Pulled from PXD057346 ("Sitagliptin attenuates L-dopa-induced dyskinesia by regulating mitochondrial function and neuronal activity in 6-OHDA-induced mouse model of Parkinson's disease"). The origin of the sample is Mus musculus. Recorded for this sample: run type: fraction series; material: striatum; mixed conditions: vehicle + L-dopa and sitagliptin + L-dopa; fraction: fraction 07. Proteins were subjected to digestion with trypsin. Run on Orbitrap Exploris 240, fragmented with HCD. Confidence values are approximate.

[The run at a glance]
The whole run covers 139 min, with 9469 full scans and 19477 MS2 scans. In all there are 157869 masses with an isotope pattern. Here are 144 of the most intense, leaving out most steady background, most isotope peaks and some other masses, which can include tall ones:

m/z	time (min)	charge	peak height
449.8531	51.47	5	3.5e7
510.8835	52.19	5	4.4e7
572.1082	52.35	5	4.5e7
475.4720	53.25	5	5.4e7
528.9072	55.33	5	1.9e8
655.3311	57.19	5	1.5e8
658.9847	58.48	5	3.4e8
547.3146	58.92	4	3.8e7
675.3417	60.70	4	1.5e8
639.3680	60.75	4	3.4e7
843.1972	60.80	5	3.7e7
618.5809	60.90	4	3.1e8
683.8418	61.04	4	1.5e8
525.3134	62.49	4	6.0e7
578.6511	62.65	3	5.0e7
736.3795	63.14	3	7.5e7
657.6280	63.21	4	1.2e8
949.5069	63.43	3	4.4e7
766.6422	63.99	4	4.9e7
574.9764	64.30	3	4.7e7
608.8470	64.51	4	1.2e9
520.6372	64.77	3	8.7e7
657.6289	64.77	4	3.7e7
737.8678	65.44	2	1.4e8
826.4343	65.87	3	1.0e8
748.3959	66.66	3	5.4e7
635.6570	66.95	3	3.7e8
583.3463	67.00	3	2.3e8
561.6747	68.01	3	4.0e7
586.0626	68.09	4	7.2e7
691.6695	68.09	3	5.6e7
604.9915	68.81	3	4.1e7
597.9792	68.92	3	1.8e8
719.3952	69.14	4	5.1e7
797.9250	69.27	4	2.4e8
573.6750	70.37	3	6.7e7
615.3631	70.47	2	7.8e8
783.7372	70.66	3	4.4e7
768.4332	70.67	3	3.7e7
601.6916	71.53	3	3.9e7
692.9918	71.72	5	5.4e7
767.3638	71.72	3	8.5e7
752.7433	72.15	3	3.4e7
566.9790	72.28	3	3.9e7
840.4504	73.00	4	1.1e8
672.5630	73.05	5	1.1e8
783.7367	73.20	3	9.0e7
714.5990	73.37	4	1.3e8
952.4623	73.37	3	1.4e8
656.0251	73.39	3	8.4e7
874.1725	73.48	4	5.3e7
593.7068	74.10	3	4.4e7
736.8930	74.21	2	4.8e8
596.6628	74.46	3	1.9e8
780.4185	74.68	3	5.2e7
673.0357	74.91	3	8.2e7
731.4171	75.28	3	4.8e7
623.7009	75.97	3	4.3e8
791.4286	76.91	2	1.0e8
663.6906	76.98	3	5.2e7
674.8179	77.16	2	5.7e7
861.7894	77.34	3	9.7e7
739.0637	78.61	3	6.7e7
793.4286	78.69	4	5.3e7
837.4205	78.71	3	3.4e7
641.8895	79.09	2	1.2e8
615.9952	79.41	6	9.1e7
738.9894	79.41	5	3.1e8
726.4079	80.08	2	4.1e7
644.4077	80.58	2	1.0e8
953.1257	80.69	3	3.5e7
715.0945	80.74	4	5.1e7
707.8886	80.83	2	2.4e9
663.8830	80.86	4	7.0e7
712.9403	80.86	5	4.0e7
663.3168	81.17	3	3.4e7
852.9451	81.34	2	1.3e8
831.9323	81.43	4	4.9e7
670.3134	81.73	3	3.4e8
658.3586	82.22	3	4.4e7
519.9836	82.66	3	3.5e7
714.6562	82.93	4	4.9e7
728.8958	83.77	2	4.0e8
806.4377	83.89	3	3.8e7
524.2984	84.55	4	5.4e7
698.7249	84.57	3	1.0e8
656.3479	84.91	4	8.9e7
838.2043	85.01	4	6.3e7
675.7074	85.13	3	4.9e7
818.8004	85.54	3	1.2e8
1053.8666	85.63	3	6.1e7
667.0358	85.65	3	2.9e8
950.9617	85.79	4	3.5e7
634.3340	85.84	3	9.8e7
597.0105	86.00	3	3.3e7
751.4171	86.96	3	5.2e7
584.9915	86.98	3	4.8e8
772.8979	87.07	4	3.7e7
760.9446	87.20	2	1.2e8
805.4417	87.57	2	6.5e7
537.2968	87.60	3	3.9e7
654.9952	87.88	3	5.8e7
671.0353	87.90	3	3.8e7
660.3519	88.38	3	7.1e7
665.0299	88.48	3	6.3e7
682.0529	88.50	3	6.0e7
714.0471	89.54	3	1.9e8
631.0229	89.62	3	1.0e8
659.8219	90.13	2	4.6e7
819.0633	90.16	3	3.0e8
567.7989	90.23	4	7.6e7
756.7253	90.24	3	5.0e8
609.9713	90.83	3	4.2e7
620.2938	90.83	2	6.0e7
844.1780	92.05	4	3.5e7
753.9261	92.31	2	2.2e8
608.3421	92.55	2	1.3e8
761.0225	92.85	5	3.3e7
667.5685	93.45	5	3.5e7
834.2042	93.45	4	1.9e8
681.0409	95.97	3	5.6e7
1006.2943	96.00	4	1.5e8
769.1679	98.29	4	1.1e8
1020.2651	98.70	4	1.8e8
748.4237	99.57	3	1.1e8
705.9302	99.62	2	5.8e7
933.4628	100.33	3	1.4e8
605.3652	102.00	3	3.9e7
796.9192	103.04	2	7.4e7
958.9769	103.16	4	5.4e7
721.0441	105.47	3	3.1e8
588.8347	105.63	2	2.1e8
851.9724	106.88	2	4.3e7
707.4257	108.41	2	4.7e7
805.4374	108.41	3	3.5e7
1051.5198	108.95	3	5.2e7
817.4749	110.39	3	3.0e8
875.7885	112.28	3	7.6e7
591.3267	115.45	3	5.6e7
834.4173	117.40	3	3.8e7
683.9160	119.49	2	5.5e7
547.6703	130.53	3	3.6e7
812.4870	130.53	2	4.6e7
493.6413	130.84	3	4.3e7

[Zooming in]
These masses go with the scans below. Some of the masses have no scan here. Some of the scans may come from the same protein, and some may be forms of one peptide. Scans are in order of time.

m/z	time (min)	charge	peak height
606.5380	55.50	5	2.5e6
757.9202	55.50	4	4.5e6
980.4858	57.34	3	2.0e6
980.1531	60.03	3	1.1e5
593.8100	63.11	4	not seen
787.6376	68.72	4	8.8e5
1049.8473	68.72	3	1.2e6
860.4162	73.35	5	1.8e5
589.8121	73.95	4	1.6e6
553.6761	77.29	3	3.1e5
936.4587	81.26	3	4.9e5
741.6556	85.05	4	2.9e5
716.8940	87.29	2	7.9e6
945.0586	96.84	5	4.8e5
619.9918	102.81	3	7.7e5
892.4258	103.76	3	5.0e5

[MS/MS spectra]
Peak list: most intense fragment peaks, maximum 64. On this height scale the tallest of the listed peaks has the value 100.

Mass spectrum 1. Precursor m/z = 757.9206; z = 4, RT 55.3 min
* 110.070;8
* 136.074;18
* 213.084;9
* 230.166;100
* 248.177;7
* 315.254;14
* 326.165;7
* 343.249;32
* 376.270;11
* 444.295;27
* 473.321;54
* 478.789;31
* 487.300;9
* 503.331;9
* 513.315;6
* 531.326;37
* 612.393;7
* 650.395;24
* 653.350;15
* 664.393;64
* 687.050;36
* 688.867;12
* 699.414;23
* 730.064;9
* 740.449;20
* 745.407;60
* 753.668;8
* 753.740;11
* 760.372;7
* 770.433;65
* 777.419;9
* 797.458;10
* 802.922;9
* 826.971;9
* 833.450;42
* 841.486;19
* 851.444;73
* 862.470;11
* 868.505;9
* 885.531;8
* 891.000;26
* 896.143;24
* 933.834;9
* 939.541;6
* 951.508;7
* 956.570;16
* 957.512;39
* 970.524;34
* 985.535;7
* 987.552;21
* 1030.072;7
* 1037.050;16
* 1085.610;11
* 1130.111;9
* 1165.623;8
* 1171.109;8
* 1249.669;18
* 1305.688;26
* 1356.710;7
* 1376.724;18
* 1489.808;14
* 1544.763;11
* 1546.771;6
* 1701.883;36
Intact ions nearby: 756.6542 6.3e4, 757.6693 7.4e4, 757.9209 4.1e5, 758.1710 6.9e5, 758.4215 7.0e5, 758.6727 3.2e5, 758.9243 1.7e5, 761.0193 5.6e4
Annotation:
- 376.270: y1
- 473.321: y2
- 885.531: y6
- 956.570: y7
- 478.789: y7 2+
- 1085.610: y8
- 1305.688: y10
- 653.350: y10 2+
- 1376.724: y11
- 688.867: y11 2+
- 1489.808: y12
- 745.407: y12 2+
- 802.922: y13 2+
- 1701.883: y14
- 851.444: y14 2+
- 1030.072: y15 2+
- 687.050: y15 3+
- 730.064: y16 3+
- 1130.111: y17 2+
- 753.740: y17 3+
- 1165.623: y18 2+
- 777.419: y18 3+
- 1249.669: y20 2+
- 833.450: y20 3+
- 896.143: y22 3+
- 343.249: b1
- 444.295: b2
- 531.326: b3
- 699.414: b5
- 841.486: b7
- 970.524: b8
- 664.393: b9 2+
- 770.433: b11 2+
- 826.971: b12 2+
- 891.000: b14 2+
- 1037.050: b16 2+
- 612.393: y3-NH3
- 740.449: y5-NH3
- 868.505: y6-NH3
- 939.541: y7-NH3
- 513.315: b3-H2O
- 315.254: a1
- 503.331: a3
- 753.668: precursor-NH3 4+
- 213.084: PD internal
- 326.165: PDL internal
- 487.300: EK[TMT6plex] internal
- 797.458: PAAAEK[TMT6plex] internal
- 136.074: imm(Y)
- 230.166: intact tag
Likeliest peptide: [TMT6plex]-LTSPAAAEK[TMT6plex]PDLAGYEAQGARPK[TMT6plex] (99%)
Protein: G-protein-signaling modulator 1 (Gpsm1, Q6IR34)

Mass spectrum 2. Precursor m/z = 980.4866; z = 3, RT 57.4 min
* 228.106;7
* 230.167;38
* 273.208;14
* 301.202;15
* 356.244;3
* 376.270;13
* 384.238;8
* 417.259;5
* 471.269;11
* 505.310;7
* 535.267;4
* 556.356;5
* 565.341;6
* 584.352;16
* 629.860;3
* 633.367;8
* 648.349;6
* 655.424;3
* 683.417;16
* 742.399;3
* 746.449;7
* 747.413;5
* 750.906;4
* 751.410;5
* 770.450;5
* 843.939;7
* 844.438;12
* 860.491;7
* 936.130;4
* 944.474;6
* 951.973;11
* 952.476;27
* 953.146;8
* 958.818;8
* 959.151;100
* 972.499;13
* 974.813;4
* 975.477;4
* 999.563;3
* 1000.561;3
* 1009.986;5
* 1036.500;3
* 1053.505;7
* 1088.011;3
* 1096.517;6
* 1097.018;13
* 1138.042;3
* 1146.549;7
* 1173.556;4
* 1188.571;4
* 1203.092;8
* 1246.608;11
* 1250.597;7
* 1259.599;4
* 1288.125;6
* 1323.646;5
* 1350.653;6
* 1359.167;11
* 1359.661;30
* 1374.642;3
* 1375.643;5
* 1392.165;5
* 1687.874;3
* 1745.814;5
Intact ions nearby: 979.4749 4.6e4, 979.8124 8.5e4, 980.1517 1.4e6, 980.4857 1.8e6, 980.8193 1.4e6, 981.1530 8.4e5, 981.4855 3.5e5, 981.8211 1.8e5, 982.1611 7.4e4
Annotation:
- 376.270: y1
- 505.310: y2
- 633.367: y3
- 746.449: y4
- 860.491: y5
- 565.341: y7 2+
- 629.860: y8 2+
- 751.410: y10 2+
- 1687.874: y12
- 844.438: y12 2+
- 952.476: y14 2+
- 1009.986: y15 2+
- 1053.505: y16 2+
- 1097.018: y17 2+
- 1146.549: y18 2+
- 1203.092: y19 2+
- 1246.608: y20 2+
- 301.202: b1
- 535.267: b3
- 648.349: b4
- 747.413: b5
- 1036.500: b8
- 999.563: y6-NH3
- 742.399: y10-H2O 2+
- 1088.011: y17-H2O 2+
- 1138.042: y18-NH3 2+
- 384.238: b2-CH4SO
- 471.269: b3-CH4SO
- 584.352: b4-CH4SO
- 683.417: b5-CH4SO
- 770.450: b6-CH4SO
- 1188.571: b10-CH4SO
- 1374.642: b12-CH4SO
- 273.208: a1
- 959.151: precursor-CH4SO 3+
- 974.813: precursor-NH3 3+
- 230.167: intact tag
- 1000.561: y6-NH3 M+1
- 1375.643: b12-CH4SO M+1
Likeliest peptide: [TMT6plex]-AM[Oxidation]SLVSSDSEGEQN[Deamidated]ELRNLQEK[TMT6plex] (55%) / [TMT6plex]-AM[Oxidation]SLVSSDSEGEQNELRNLQEK[TMT6plex] as its M+1 isotope (15%) / [TMT6plex]-AM[Oxidation]SLVSSDSEGEQ[Deamidated]NELRNLQEK[TMT6plex] (10%)
Protein: Inositol 1,4,5-trisphosphate-gated calcium channel ITPR1 (Itpr1, P11881)

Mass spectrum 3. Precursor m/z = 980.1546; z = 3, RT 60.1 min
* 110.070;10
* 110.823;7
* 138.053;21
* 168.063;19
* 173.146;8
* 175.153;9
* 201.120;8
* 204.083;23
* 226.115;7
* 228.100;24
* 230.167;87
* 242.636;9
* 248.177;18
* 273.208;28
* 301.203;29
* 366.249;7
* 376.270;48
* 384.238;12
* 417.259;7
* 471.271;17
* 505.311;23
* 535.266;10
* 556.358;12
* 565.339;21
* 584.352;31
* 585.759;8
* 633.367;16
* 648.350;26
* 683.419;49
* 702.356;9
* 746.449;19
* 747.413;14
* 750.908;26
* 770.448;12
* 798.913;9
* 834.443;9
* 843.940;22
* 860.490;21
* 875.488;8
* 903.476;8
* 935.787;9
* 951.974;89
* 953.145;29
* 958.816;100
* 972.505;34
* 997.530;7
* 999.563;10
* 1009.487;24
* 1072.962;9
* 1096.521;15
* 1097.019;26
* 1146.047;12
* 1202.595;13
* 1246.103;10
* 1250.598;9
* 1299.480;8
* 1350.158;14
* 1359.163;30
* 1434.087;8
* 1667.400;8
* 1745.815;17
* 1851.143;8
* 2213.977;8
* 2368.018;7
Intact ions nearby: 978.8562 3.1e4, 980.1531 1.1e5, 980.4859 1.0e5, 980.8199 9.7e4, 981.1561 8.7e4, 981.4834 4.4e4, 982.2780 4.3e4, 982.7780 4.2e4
Annotation:
- 376.270: y1
- 505.311: y2
- 633.367: y3
- 746.449: y4
- 860.490: y5
- 565.339: y7 2+
- 750.908: y10 2+
- 843.940: y12 2+
- 951.974: y14 2+
- 1009.487: y15 2+
- 1096.521: y17 2+
- 1146.047: y18 2+
- 1202.595: y19 2+
- 1246.103: y20 2+
- 301.203: b1
- 535.266: b3
- 648.350: b4
- 747.413: b5
- 834.443: b6
- 999.563: y6-NH3
- 384.238: b2-CH4SO
- 471.271: b3-CH4SO
- 584.352: b4-CH4SO
- 683.419: b5-CH4SO
- 770.448: b6-CH4SO
- 972.505: b8-CH4SO
- 273.208: a1
- 958.816: precursor-CH4SO 3+
- 201.120: SL internal
- 230.167: intact tag
- 1097.019: y17 2+ M+1
Likeliest peptide: [TMT6plex]-AM[Oxidation]SLVSSDSEGEQNELRNLQEK[TMT6plex] (99%)
Protein: Inositol 1,4,5-trisphosphate-gated calcium channel ITPR1 (Itpr1, P11881)

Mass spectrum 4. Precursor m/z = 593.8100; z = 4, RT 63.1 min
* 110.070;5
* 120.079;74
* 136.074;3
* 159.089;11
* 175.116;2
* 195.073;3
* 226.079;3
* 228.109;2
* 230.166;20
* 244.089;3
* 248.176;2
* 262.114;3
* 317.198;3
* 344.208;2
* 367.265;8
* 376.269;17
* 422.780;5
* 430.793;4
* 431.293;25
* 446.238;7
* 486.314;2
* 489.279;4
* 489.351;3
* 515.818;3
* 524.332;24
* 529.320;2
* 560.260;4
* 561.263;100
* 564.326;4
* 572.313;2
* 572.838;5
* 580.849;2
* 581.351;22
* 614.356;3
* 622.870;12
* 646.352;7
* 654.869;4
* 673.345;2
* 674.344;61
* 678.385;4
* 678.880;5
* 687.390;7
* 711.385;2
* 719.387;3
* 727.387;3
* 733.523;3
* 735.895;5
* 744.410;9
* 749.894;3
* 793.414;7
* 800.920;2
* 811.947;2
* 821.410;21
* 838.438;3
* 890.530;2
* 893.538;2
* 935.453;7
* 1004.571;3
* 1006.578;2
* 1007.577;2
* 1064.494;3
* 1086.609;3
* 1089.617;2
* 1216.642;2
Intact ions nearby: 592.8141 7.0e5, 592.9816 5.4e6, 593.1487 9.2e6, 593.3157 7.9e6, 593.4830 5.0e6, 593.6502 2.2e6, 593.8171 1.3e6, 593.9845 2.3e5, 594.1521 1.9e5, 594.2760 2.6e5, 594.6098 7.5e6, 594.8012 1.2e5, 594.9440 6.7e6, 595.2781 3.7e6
Annotation:
- 376.269: y1
- 733.523: y2
- 367.265: y2 2+
- 431.293: y3 2+
- 524.332: y4 2+
- 581.351: y5 2+
- 654.869: y6 2+
- 719.387: y7 2+
- 317.198: b1
- 446.238: b2
- 561.263: b3
- 674.344: b4
- 821.410: b5
- 935.453: b6
- 1064.494: b7
- 422.780: y3-NH3 2+
- 515.818: y4-NH3 2+
- 572.838: y5-NH3 2+
- 622.870: y6-CH4SO 2+
- 646.352: y6-NH3 2+
- 687.390: y7-CH4SO 2+
- 793.414: a5
- 226.079: NE-H2O internal
- 244.089: NE internal
- 262.114: FN internal
- 486.314: QK[TMT6plex] internal
- 120.079: imm(F)
- 159.089: imm(W)
- 230.166: intact tag
Likeliest peptide: [TMT6plex]-SEDLFNEM[Oxidation]NWQK[TMT6plex]K[TMT6plex] (99%)
Protein: Inositol 1,4,5-trisphosphate-gated calcium channel ITPR1 (Itpr1, P11881)

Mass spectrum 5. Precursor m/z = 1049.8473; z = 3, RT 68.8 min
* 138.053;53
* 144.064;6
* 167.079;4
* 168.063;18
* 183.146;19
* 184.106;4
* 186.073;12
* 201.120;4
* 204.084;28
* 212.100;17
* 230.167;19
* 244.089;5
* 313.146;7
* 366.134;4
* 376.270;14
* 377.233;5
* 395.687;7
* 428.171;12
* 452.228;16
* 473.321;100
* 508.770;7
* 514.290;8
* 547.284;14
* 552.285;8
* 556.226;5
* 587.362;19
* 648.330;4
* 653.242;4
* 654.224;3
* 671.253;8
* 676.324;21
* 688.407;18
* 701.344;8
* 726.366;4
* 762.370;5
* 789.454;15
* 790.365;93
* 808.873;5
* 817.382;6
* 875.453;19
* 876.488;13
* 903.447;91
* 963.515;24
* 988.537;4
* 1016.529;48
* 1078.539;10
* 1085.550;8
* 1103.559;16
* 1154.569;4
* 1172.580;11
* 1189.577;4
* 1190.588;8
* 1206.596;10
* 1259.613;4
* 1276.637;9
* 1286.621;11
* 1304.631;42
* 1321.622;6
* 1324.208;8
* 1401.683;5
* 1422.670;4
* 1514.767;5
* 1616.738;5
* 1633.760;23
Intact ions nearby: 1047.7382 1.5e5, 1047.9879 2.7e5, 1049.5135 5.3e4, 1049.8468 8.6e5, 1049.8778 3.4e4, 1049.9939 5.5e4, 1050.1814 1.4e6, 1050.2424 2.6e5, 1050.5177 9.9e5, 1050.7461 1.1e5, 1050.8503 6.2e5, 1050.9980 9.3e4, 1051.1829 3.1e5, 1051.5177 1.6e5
Annotation:
- 376.270: y1
- 473.321: y2
- 587.362: y3
- 688.407: y4
- 789.454: y5
- 876.488: y6
- 963.515: y7
- 1078.539: y8
- 1206.596: y9
- 1321.622: y10
- 1422.670: y11
- 1633.760: y13
- 817.382: y13 2+
- 547.284: b3
- 676.324: b4
- 790.365: b5
- 903.447: b6
- 1016.529: b7
- 1103.559: b8
- 1190.588: b9
- 1304.631: b10
- 1401.683: b11
- 1514.767: b12
- 1189.577: y9-NH3
- 1616.738: y13-NH3
- 808.873: y13-NH3 2+
- 1085.550: b8-H2O
- 1172.580: b9-H2O
- 1286.621: b10-H2O
- 648.330: a4
- 762.370: a5
- 875.453: a6
- 988.537: a7
- 1276.637: a10
- 184.106: NP-CO internal
- 201.120: LS internal
- 212.100: NP internal
- 244.089: EN internal
- 313.146: PNT internal
- 428.171: PNTD internal
- 556.226: PNTDQ internal
- 671.253: PNTDQD internal
- 230.167: intact tag
Likeliest peptide: [TMT6plex]-TSEENLLSSNPIPNTDQDSSTTNPK[TMT6plex] (99%)
Protein: Eukaryotic translation initiation factor 4E transporter (Eif4enif1, Q9EST3)

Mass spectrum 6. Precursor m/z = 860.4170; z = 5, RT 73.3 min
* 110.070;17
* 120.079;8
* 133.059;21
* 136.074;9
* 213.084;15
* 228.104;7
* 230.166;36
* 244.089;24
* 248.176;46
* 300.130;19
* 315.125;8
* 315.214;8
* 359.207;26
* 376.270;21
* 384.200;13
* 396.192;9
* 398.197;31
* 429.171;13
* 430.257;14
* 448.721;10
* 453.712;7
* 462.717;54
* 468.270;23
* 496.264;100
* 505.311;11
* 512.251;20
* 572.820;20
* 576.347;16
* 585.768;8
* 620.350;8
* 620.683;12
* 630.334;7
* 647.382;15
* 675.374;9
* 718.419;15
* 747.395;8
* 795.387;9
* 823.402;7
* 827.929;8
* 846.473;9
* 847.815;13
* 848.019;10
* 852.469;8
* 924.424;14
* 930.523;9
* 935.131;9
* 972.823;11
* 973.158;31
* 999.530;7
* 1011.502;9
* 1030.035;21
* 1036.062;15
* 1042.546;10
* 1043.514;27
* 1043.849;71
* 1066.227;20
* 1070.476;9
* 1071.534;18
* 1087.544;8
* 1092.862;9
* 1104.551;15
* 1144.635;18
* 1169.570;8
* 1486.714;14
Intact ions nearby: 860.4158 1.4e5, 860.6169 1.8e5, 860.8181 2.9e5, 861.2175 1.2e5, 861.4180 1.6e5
Annotation:
- 376.270: y1
- 505.311: y2
- 576.347: y3
- 647.382: y4
- 718.419: y5
- 846.473: y6
- 1104.551: y8
- 852.469: y11 2+
- 1030.035: y14 2+
- 1087.544: y15 2+
- 935.131: y19 3+
- 972.823: y20 3+
- 1043.514: y22 3+
- 359.207: b1
- 496.264: b2
- 795.387: b4
- 398.197: b4 2+
- 924.424: b5
- 462.717: b5 2+
- 512.251: b6 2+
- 585.768: b7 2+
- 453.712: b5-H2O 2+
- 468.270: a2
- 213.084: PD internal
- 300.130: PW[Oxidation] internal
- 429.171: PW[Oxidation]E internal
- 110.070: imm(H)
- 120.079: imm(F)
- 136.074: imm(Y)
- 230.166: intact tag
- 973.158: y20 3+ M+1
- 1043.849: y22 3+ M+1
Likeliest peptide: [TMT6plex]-EHPW[Oxidation]EVM[Oxidation]PDLYFYRDPEEIEK[TMT6plex]EEQAAAEK[TMT6plex] (65%) / [TMT6plex]-EHP[Oxidation]WEVM[Oxidation]PDLYFYRDPEEIEK[TMT6plex]EEQAAAEK[TMT6plex] (5%)
These differ only in where the modification sits.
Protein: Small ribosomal subunit protein uS2 (Rpsa, P14206), if the peptide is right

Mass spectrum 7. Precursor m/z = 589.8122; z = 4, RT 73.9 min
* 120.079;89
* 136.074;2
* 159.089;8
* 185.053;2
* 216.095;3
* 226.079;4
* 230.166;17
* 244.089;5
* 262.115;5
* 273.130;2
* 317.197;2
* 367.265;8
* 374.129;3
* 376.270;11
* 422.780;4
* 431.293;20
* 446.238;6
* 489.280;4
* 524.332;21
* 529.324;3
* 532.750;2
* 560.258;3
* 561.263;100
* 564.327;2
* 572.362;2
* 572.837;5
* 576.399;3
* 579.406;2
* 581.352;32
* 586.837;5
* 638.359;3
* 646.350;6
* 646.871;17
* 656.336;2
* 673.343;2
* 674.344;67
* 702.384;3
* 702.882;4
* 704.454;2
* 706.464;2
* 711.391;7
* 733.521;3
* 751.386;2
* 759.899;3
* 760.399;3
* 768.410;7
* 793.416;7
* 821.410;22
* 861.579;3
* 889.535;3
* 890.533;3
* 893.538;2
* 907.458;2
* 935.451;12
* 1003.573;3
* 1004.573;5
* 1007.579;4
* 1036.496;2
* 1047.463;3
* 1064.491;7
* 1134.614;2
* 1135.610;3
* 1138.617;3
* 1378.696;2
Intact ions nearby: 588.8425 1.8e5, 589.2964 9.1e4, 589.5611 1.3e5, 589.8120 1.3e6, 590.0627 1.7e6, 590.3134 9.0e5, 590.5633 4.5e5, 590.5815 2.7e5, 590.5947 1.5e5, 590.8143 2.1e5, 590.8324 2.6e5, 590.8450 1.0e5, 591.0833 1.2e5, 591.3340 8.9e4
Against scan 4, the neutral mass is about 15.99 Da lighter. Recurring here: that scan's b6, b7, y1, y2, y2 2+, y3 2+, y4 2+ and y5 2+. Moved by the same mass, divided by the ion's charge: scan 4's y6 2+ to 646.871, y7 2+ to 711.391.
Annotation:
- 376.270: y1
- 733.521: y2
- 367.265: y2 2+
- 861.579: y3
- 431.293: y3 2+
- 524.332: y4 2+
- 581.352: y5 2+
- 646.871: y6 2+
- 711.391: y7 2+
- 768.410: y8 2+
- 317.197: b1
- 446.238: b2
- 561.263: b3
- 674.344: b4
- 821.410: b5
- 935.451: b6
- 1064.491: b7
- 422.780: y3-NH3 2+
- 572.837: y5-NH3 2+
- 638.359: y6-NH3 2+
- 702.384: y7-H2O 2+
- 702.882: y7-NH3 2+
- 759.899: y8-NH3 2+
- 656.336: b4-H2O
- 1047.463: b7-NH3
- 646.350: a4
- 793.416: a5
- 907.458: a6
- 1036.496: a7
- 216.095: NE-CO internal
- 226.079: NE-H2O internal
- 244.089: NE internal
- 262.115: FN internal
- 120.079: imm(F)
- 159.089: imm(W)
- 230.166: intact tag
- 760.399: y8-NH3 2+ M+1
Likeliest peptide: [TMT6plex]-SEDLFNEMNWQK[TMT6plex]K[TMT6plex] (99%)
Protein: Inositol 1,4,5-trisphosphate-gated calcium channel ITPR1 (Itpr1, P11881)

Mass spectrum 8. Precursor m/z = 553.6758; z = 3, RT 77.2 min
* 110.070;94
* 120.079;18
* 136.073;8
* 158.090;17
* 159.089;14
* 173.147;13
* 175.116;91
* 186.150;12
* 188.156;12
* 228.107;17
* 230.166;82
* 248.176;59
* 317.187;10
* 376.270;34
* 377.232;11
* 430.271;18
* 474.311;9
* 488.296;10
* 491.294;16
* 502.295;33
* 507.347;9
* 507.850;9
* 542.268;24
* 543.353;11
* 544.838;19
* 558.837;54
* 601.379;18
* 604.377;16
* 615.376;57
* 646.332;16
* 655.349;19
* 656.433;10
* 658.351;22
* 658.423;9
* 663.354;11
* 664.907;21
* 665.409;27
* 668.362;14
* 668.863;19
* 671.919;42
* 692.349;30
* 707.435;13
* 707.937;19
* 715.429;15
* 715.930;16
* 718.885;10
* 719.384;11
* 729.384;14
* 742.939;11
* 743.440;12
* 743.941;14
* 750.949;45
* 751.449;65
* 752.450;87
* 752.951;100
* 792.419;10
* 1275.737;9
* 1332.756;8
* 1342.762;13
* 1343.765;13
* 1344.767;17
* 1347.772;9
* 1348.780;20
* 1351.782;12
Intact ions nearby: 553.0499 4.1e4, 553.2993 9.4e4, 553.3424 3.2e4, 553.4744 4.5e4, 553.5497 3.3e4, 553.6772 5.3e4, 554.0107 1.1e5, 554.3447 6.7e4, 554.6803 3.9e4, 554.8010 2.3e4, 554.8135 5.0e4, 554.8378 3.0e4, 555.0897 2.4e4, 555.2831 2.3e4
Annotation:
- 175.116: y1
- 317.187: y3
- 430.271: y4
- 543.353: y5
- 656.433: y6
- 507.347: y7 2+
- 664.907: y9 2+
- 646.332: b3
- 502.295: b4 2+
- 558.837: b5 2+
- 615.376: b6 2+
- 671.919: b7 2+
- 707.435: b8 2+
- 158.090: y1-NH3
- 159.089: imm(W)
- 230.166: intact tag
- 507.850: y7 2+ M+1
- 665.409: y9 2+ M+1
- 707.937: b8 2+ M+1
Likeliest peptide: [TMT6plex]-TWEK[TMT6plex]LLLAAR (99%)
Protein: Small ribosomal subunit protein uS2 (Rpsa, P14206)

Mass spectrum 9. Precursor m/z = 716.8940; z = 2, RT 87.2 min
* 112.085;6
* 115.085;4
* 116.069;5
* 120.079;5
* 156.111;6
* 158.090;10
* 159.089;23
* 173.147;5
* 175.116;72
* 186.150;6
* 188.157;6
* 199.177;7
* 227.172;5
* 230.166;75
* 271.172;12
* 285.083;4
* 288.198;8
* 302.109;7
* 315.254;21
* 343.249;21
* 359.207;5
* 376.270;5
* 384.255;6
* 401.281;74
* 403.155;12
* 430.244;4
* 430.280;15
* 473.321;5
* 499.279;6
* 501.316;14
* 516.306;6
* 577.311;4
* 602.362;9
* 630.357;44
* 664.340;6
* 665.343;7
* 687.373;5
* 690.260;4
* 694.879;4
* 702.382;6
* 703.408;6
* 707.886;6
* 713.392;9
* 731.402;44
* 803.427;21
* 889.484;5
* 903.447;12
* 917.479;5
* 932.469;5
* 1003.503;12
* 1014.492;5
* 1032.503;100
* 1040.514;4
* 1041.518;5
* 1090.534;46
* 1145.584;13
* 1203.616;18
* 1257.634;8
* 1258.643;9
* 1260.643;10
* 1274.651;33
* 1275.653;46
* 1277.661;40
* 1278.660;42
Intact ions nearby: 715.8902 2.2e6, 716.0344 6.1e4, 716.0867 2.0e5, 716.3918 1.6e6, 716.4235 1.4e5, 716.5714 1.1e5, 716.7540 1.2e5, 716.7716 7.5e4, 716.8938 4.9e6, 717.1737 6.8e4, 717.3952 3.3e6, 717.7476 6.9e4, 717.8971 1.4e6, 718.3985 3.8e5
Annotation:
- 175.116: y1
- 288.198: y2
- 401.281: y3
- 516.306: y4
- 702.382: y5
- 803.427: y6
- 932.469: y7
- 1003.503: y8
- 1090.534: y9
- 343.249: b1
- 430.280: b2
- 501.316: b3
- 630.357: b4
- 731.402: b5
- 917.479: b6
- 1032.503: b7
- 1145.584: b8
- 158.090: y1-NH3
- 271.172: y2-NH3
- 384.255: y3-NH3
- 499.279: y4-NH3
- 713.392: b5-H2O
- 1014.492: b7-H2O
- 315.254: a1
- 473.321: a3
- 602.362: a4
- 703.408: a5
- 889.484: a6
- 707.886: precursor-H2O 2+
- 199.177: LL-CO internal
- 227.172: LL internal
- 302.109: WD internal
- 403.155: TWD internal
- 112.085: imm(R-NH3)
- 159.089: imm(W)
- 230.166: intact tag
Likeliest peptide: [TMT6plex]-LSAETWDLLR (99%)
Protein: G-protein-signaling modulator 1 (Gpsm1, Q6IR34)

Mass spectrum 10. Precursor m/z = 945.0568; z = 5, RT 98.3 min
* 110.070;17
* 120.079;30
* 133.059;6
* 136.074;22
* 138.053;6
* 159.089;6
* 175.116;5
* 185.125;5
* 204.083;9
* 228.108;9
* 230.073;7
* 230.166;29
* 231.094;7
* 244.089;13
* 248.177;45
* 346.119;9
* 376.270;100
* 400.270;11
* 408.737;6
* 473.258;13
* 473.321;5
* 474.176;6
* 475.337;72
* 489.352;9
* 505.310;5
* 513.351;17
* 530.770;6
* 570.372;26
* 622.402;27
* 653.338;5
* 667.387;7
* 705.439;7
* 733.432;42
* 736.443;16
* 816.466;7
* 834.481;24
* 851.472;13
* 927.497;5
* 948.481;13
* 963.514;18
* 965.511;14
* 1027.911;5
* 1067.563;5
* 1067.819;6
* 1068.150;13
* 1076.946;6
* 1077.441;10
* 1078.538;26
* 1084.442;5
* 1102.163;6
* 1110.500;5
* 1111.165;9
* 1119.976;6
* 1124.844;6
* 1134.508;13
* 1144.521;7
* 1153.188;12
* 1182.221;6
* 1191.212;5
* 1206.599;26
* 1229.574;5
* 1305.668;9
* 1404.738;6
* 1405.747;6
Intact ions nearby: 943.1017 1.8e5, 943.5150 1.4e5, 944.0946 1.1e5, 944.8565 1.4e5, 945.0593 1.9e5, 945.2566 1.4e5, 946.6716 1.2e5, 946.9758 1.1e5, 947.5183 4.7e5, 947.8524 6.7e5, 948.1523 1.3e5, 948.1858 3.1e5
Annotation: none
Likeliest peptide: unassigned

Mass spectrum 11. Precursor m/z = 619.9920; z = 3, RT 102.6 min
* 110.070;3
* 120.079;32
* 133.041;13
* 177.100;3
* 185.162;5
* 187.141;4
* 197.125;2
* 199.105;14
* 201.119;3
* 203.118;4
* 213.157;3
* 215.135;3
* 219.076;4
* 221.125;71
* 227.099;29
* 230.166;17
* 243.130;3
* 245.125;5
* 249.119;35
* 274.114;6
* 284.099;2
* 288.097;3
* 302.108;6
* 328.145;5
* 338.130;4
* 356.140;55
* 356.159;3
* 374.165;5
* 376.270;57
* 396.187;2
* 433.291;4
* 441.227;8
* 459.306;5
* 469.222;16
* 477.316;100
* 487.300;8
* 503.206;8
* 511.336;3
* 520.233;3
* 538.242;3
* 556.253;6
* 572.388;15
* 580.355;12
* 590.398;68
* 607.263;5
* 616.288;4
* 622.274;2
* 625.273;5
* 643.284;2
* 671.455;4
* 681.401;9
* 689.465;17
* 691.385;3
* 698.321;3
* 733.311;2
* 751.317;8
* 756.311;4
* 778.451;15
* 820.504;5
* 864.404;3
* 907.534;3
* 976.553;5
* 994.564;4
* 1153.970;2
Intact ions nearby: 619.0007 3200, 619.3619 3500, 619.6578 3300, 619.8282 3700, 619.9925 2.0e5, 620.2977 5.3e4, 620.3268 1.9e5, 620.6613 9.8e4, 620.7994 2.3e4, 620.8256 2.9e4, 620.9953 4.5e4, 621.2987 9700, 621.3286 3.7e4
Annotation:
- 376.270: y1
- 477.316: y2
- 590.398: y3
- 689.465: y4
- 820.504: y5
- 907.534: y6
- 994.564: y7
- 249.119: b2
- 396.187: b3
- 622.274: b5
- 751.317: b6
- 864.404: b7
- 459.306: y2-H2O
- 572.388: y3-H2O
- 671.455: y4-H2O
- 976.553: y7-H2O
- 733.311: b6-H2O
- 221.125: a2
- 185.162: VL-CO internal
- 187.141: LT-CO internal
- 197.125: LT-H2O internal
- 199.105: PE-CO internal
- 201.119: IS internal
- 213.157: VL internal
- 215.135: LT internal
- 219.076: SM internal
- 227.099: PE internal
- 243.130: EI internal
- 245.125: FP internal
- 338.130: PEE-H2O internal
- 356.140: PEE internal
- 374.165: FPE internal
- 469.222: PEEI internal
- 503.206: FPEE internal
- 556.253: PEEIS internal
- 643.284: PEEISS internal
- 120.079: imm(F)
- 230.166: intact tag
Likeliest peptide: TFFPEEISSMVLTK[TMT6plex] (99%)
Protein: Heat shock-related 70 kDa protein 2 (Hspa2, P17156)

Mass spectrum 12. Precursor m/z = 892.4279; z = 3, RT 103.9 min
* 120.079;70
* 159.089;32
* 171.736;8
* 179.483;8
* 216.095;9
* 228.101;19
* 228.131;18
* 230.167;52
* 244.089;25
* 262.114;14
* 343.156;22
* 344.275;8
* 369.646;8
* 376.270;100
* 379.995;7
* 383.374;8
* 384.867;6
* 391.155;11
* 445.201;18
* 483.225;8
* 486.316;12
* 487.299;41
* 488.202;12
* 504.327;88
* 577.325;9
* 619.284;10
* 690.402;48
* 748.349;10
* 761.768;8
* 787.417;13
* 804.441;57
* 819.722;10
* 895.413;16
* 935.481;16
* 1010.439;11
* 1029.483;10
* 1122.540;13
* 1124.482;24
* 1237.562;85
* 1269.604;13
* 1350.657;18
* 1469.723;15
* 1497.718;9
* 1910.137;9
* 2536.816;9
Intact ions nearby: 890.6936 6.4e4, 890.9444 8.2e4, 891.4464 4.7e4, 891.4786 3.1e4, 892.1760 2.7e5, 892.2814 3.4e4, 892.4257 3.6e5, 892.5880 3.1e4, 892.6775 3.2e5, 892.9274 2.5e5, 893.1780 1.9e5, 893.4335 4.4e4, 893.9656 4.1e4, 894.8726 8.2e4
Annotation:
- 376.270: y1
- 504.327: y2
- 690.402: y3
- 804.441: y4
- 935.481: y5
- 228.131: b2
- 343.156: b3
- 1122.540: b9
- 1237.562: b10
- 1350.657: b11
- 1497.718: b12
- 486.316: y2-H2O
- 487.299: y2-NH3
- 787.417: y4-NH3
- 619.284: b5-H2O
- 1469.723: a12
- 216.095: NE-CO internal
- 244.089: NE internal
- 262.114: FN internal
- 391.155: FNE internal
- 488.202: RSED internal
- 120.079: imm(F)
- 159.089: imm(W)
- 230.167: intact tag
Likeliest peptide: INDFFLRSEDLFNEMNWQK[TMT6plex] (99%)
Protein: Inositol 1,4,5-trisphosphate-gated calcium channel ITPR1 (Itpr1, P11881)

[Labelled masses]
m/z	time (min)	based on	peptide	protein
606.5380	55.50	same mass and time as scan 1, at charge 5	[TMT6plex]-LTSPAAAEK[TMT6plex]PDLAGYEAQGARPK[TMT6plex]	Gpsm1
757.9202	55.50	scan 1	[TMT6plex]-LTSPAAAEK[TMT6plex]PDLAGYEAQGARPK[TMT6plex]	Gpsm1
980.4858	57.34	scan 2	[TMT6plex]-AM[Oxidation]SLVSSDSEGEQN[Deamidated]ELRNLQEK[TMT6plex] (modification uncertain)	Itpr1
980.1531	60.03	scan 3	[TMT6plex]-AM[Oxidation]SLVSSDSEGEQNELRNLQEK[TMT6plex]	Itpr1
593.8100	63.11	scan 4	[TMT6plex]-SEDLFNEM[Oxidation]NWQK[TMT6plex]K[TMT6plex]	Itpr1
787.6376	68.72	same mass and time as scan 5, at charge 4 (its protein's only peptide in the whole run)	[TMT6plex]-TSEENLLSSNPIPNTDQDSSTTNPK[TMT6plex]	Eif4enif1 (rests on one peptide)
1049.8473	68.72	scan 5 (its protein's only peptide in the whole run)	[TMT6plex]-TSEENLLSSNPIPNTDQDSSTTNPK[TMT6plex]	Eif4enif1 (rests on one peptide)
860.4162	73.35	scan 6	[TMT6plex]-EHPW[Oxidation]EVM[Oxidation]PDLYFYRDPEEIEK[TMT6plex]EEQAAAEK[TMT6plex] (uncertain)	Rpsa, if the peptide is right
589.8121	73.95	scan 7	[TMT6plex]-SEDLFNEMNWQK[TMT6plex]K[TMT6plex]	Itpr1
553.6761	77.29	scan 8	[TMT6plex]-TWEK[TMT6plex]LLLAAR	Rpsa
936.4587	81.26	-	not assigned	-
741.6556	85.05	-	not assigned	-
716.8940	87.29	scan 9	[TMT6plex]-LSAETWDLLR	Gpsm1
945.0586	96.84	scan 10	not assigned	-
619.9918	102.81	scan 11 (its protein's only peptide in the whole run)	TFFPEEISSMVLTK[TMT6plex]	Hspa2 (rests on one peptide)
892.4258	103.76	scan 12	INDFFLRSEDLFNEMNWQK[TMT6plex]	Itpr1

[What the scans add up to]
- Scans 1 and 9: 2 peptides of G-protein-signaling modulator 1 (Gpsm1, Q6IR34). These scans cover residues 382-404 and 409-418 of its 673 residues.
- Scans 2, 3, 4, 7 and 12: 3 peptides of Inositol 1,4,5-trisphosphate-gated calcium channel ITPR1 (Itpr1, P11881). These scans cover residues 2239-2258 and 2679-2700 of its 2749 residues.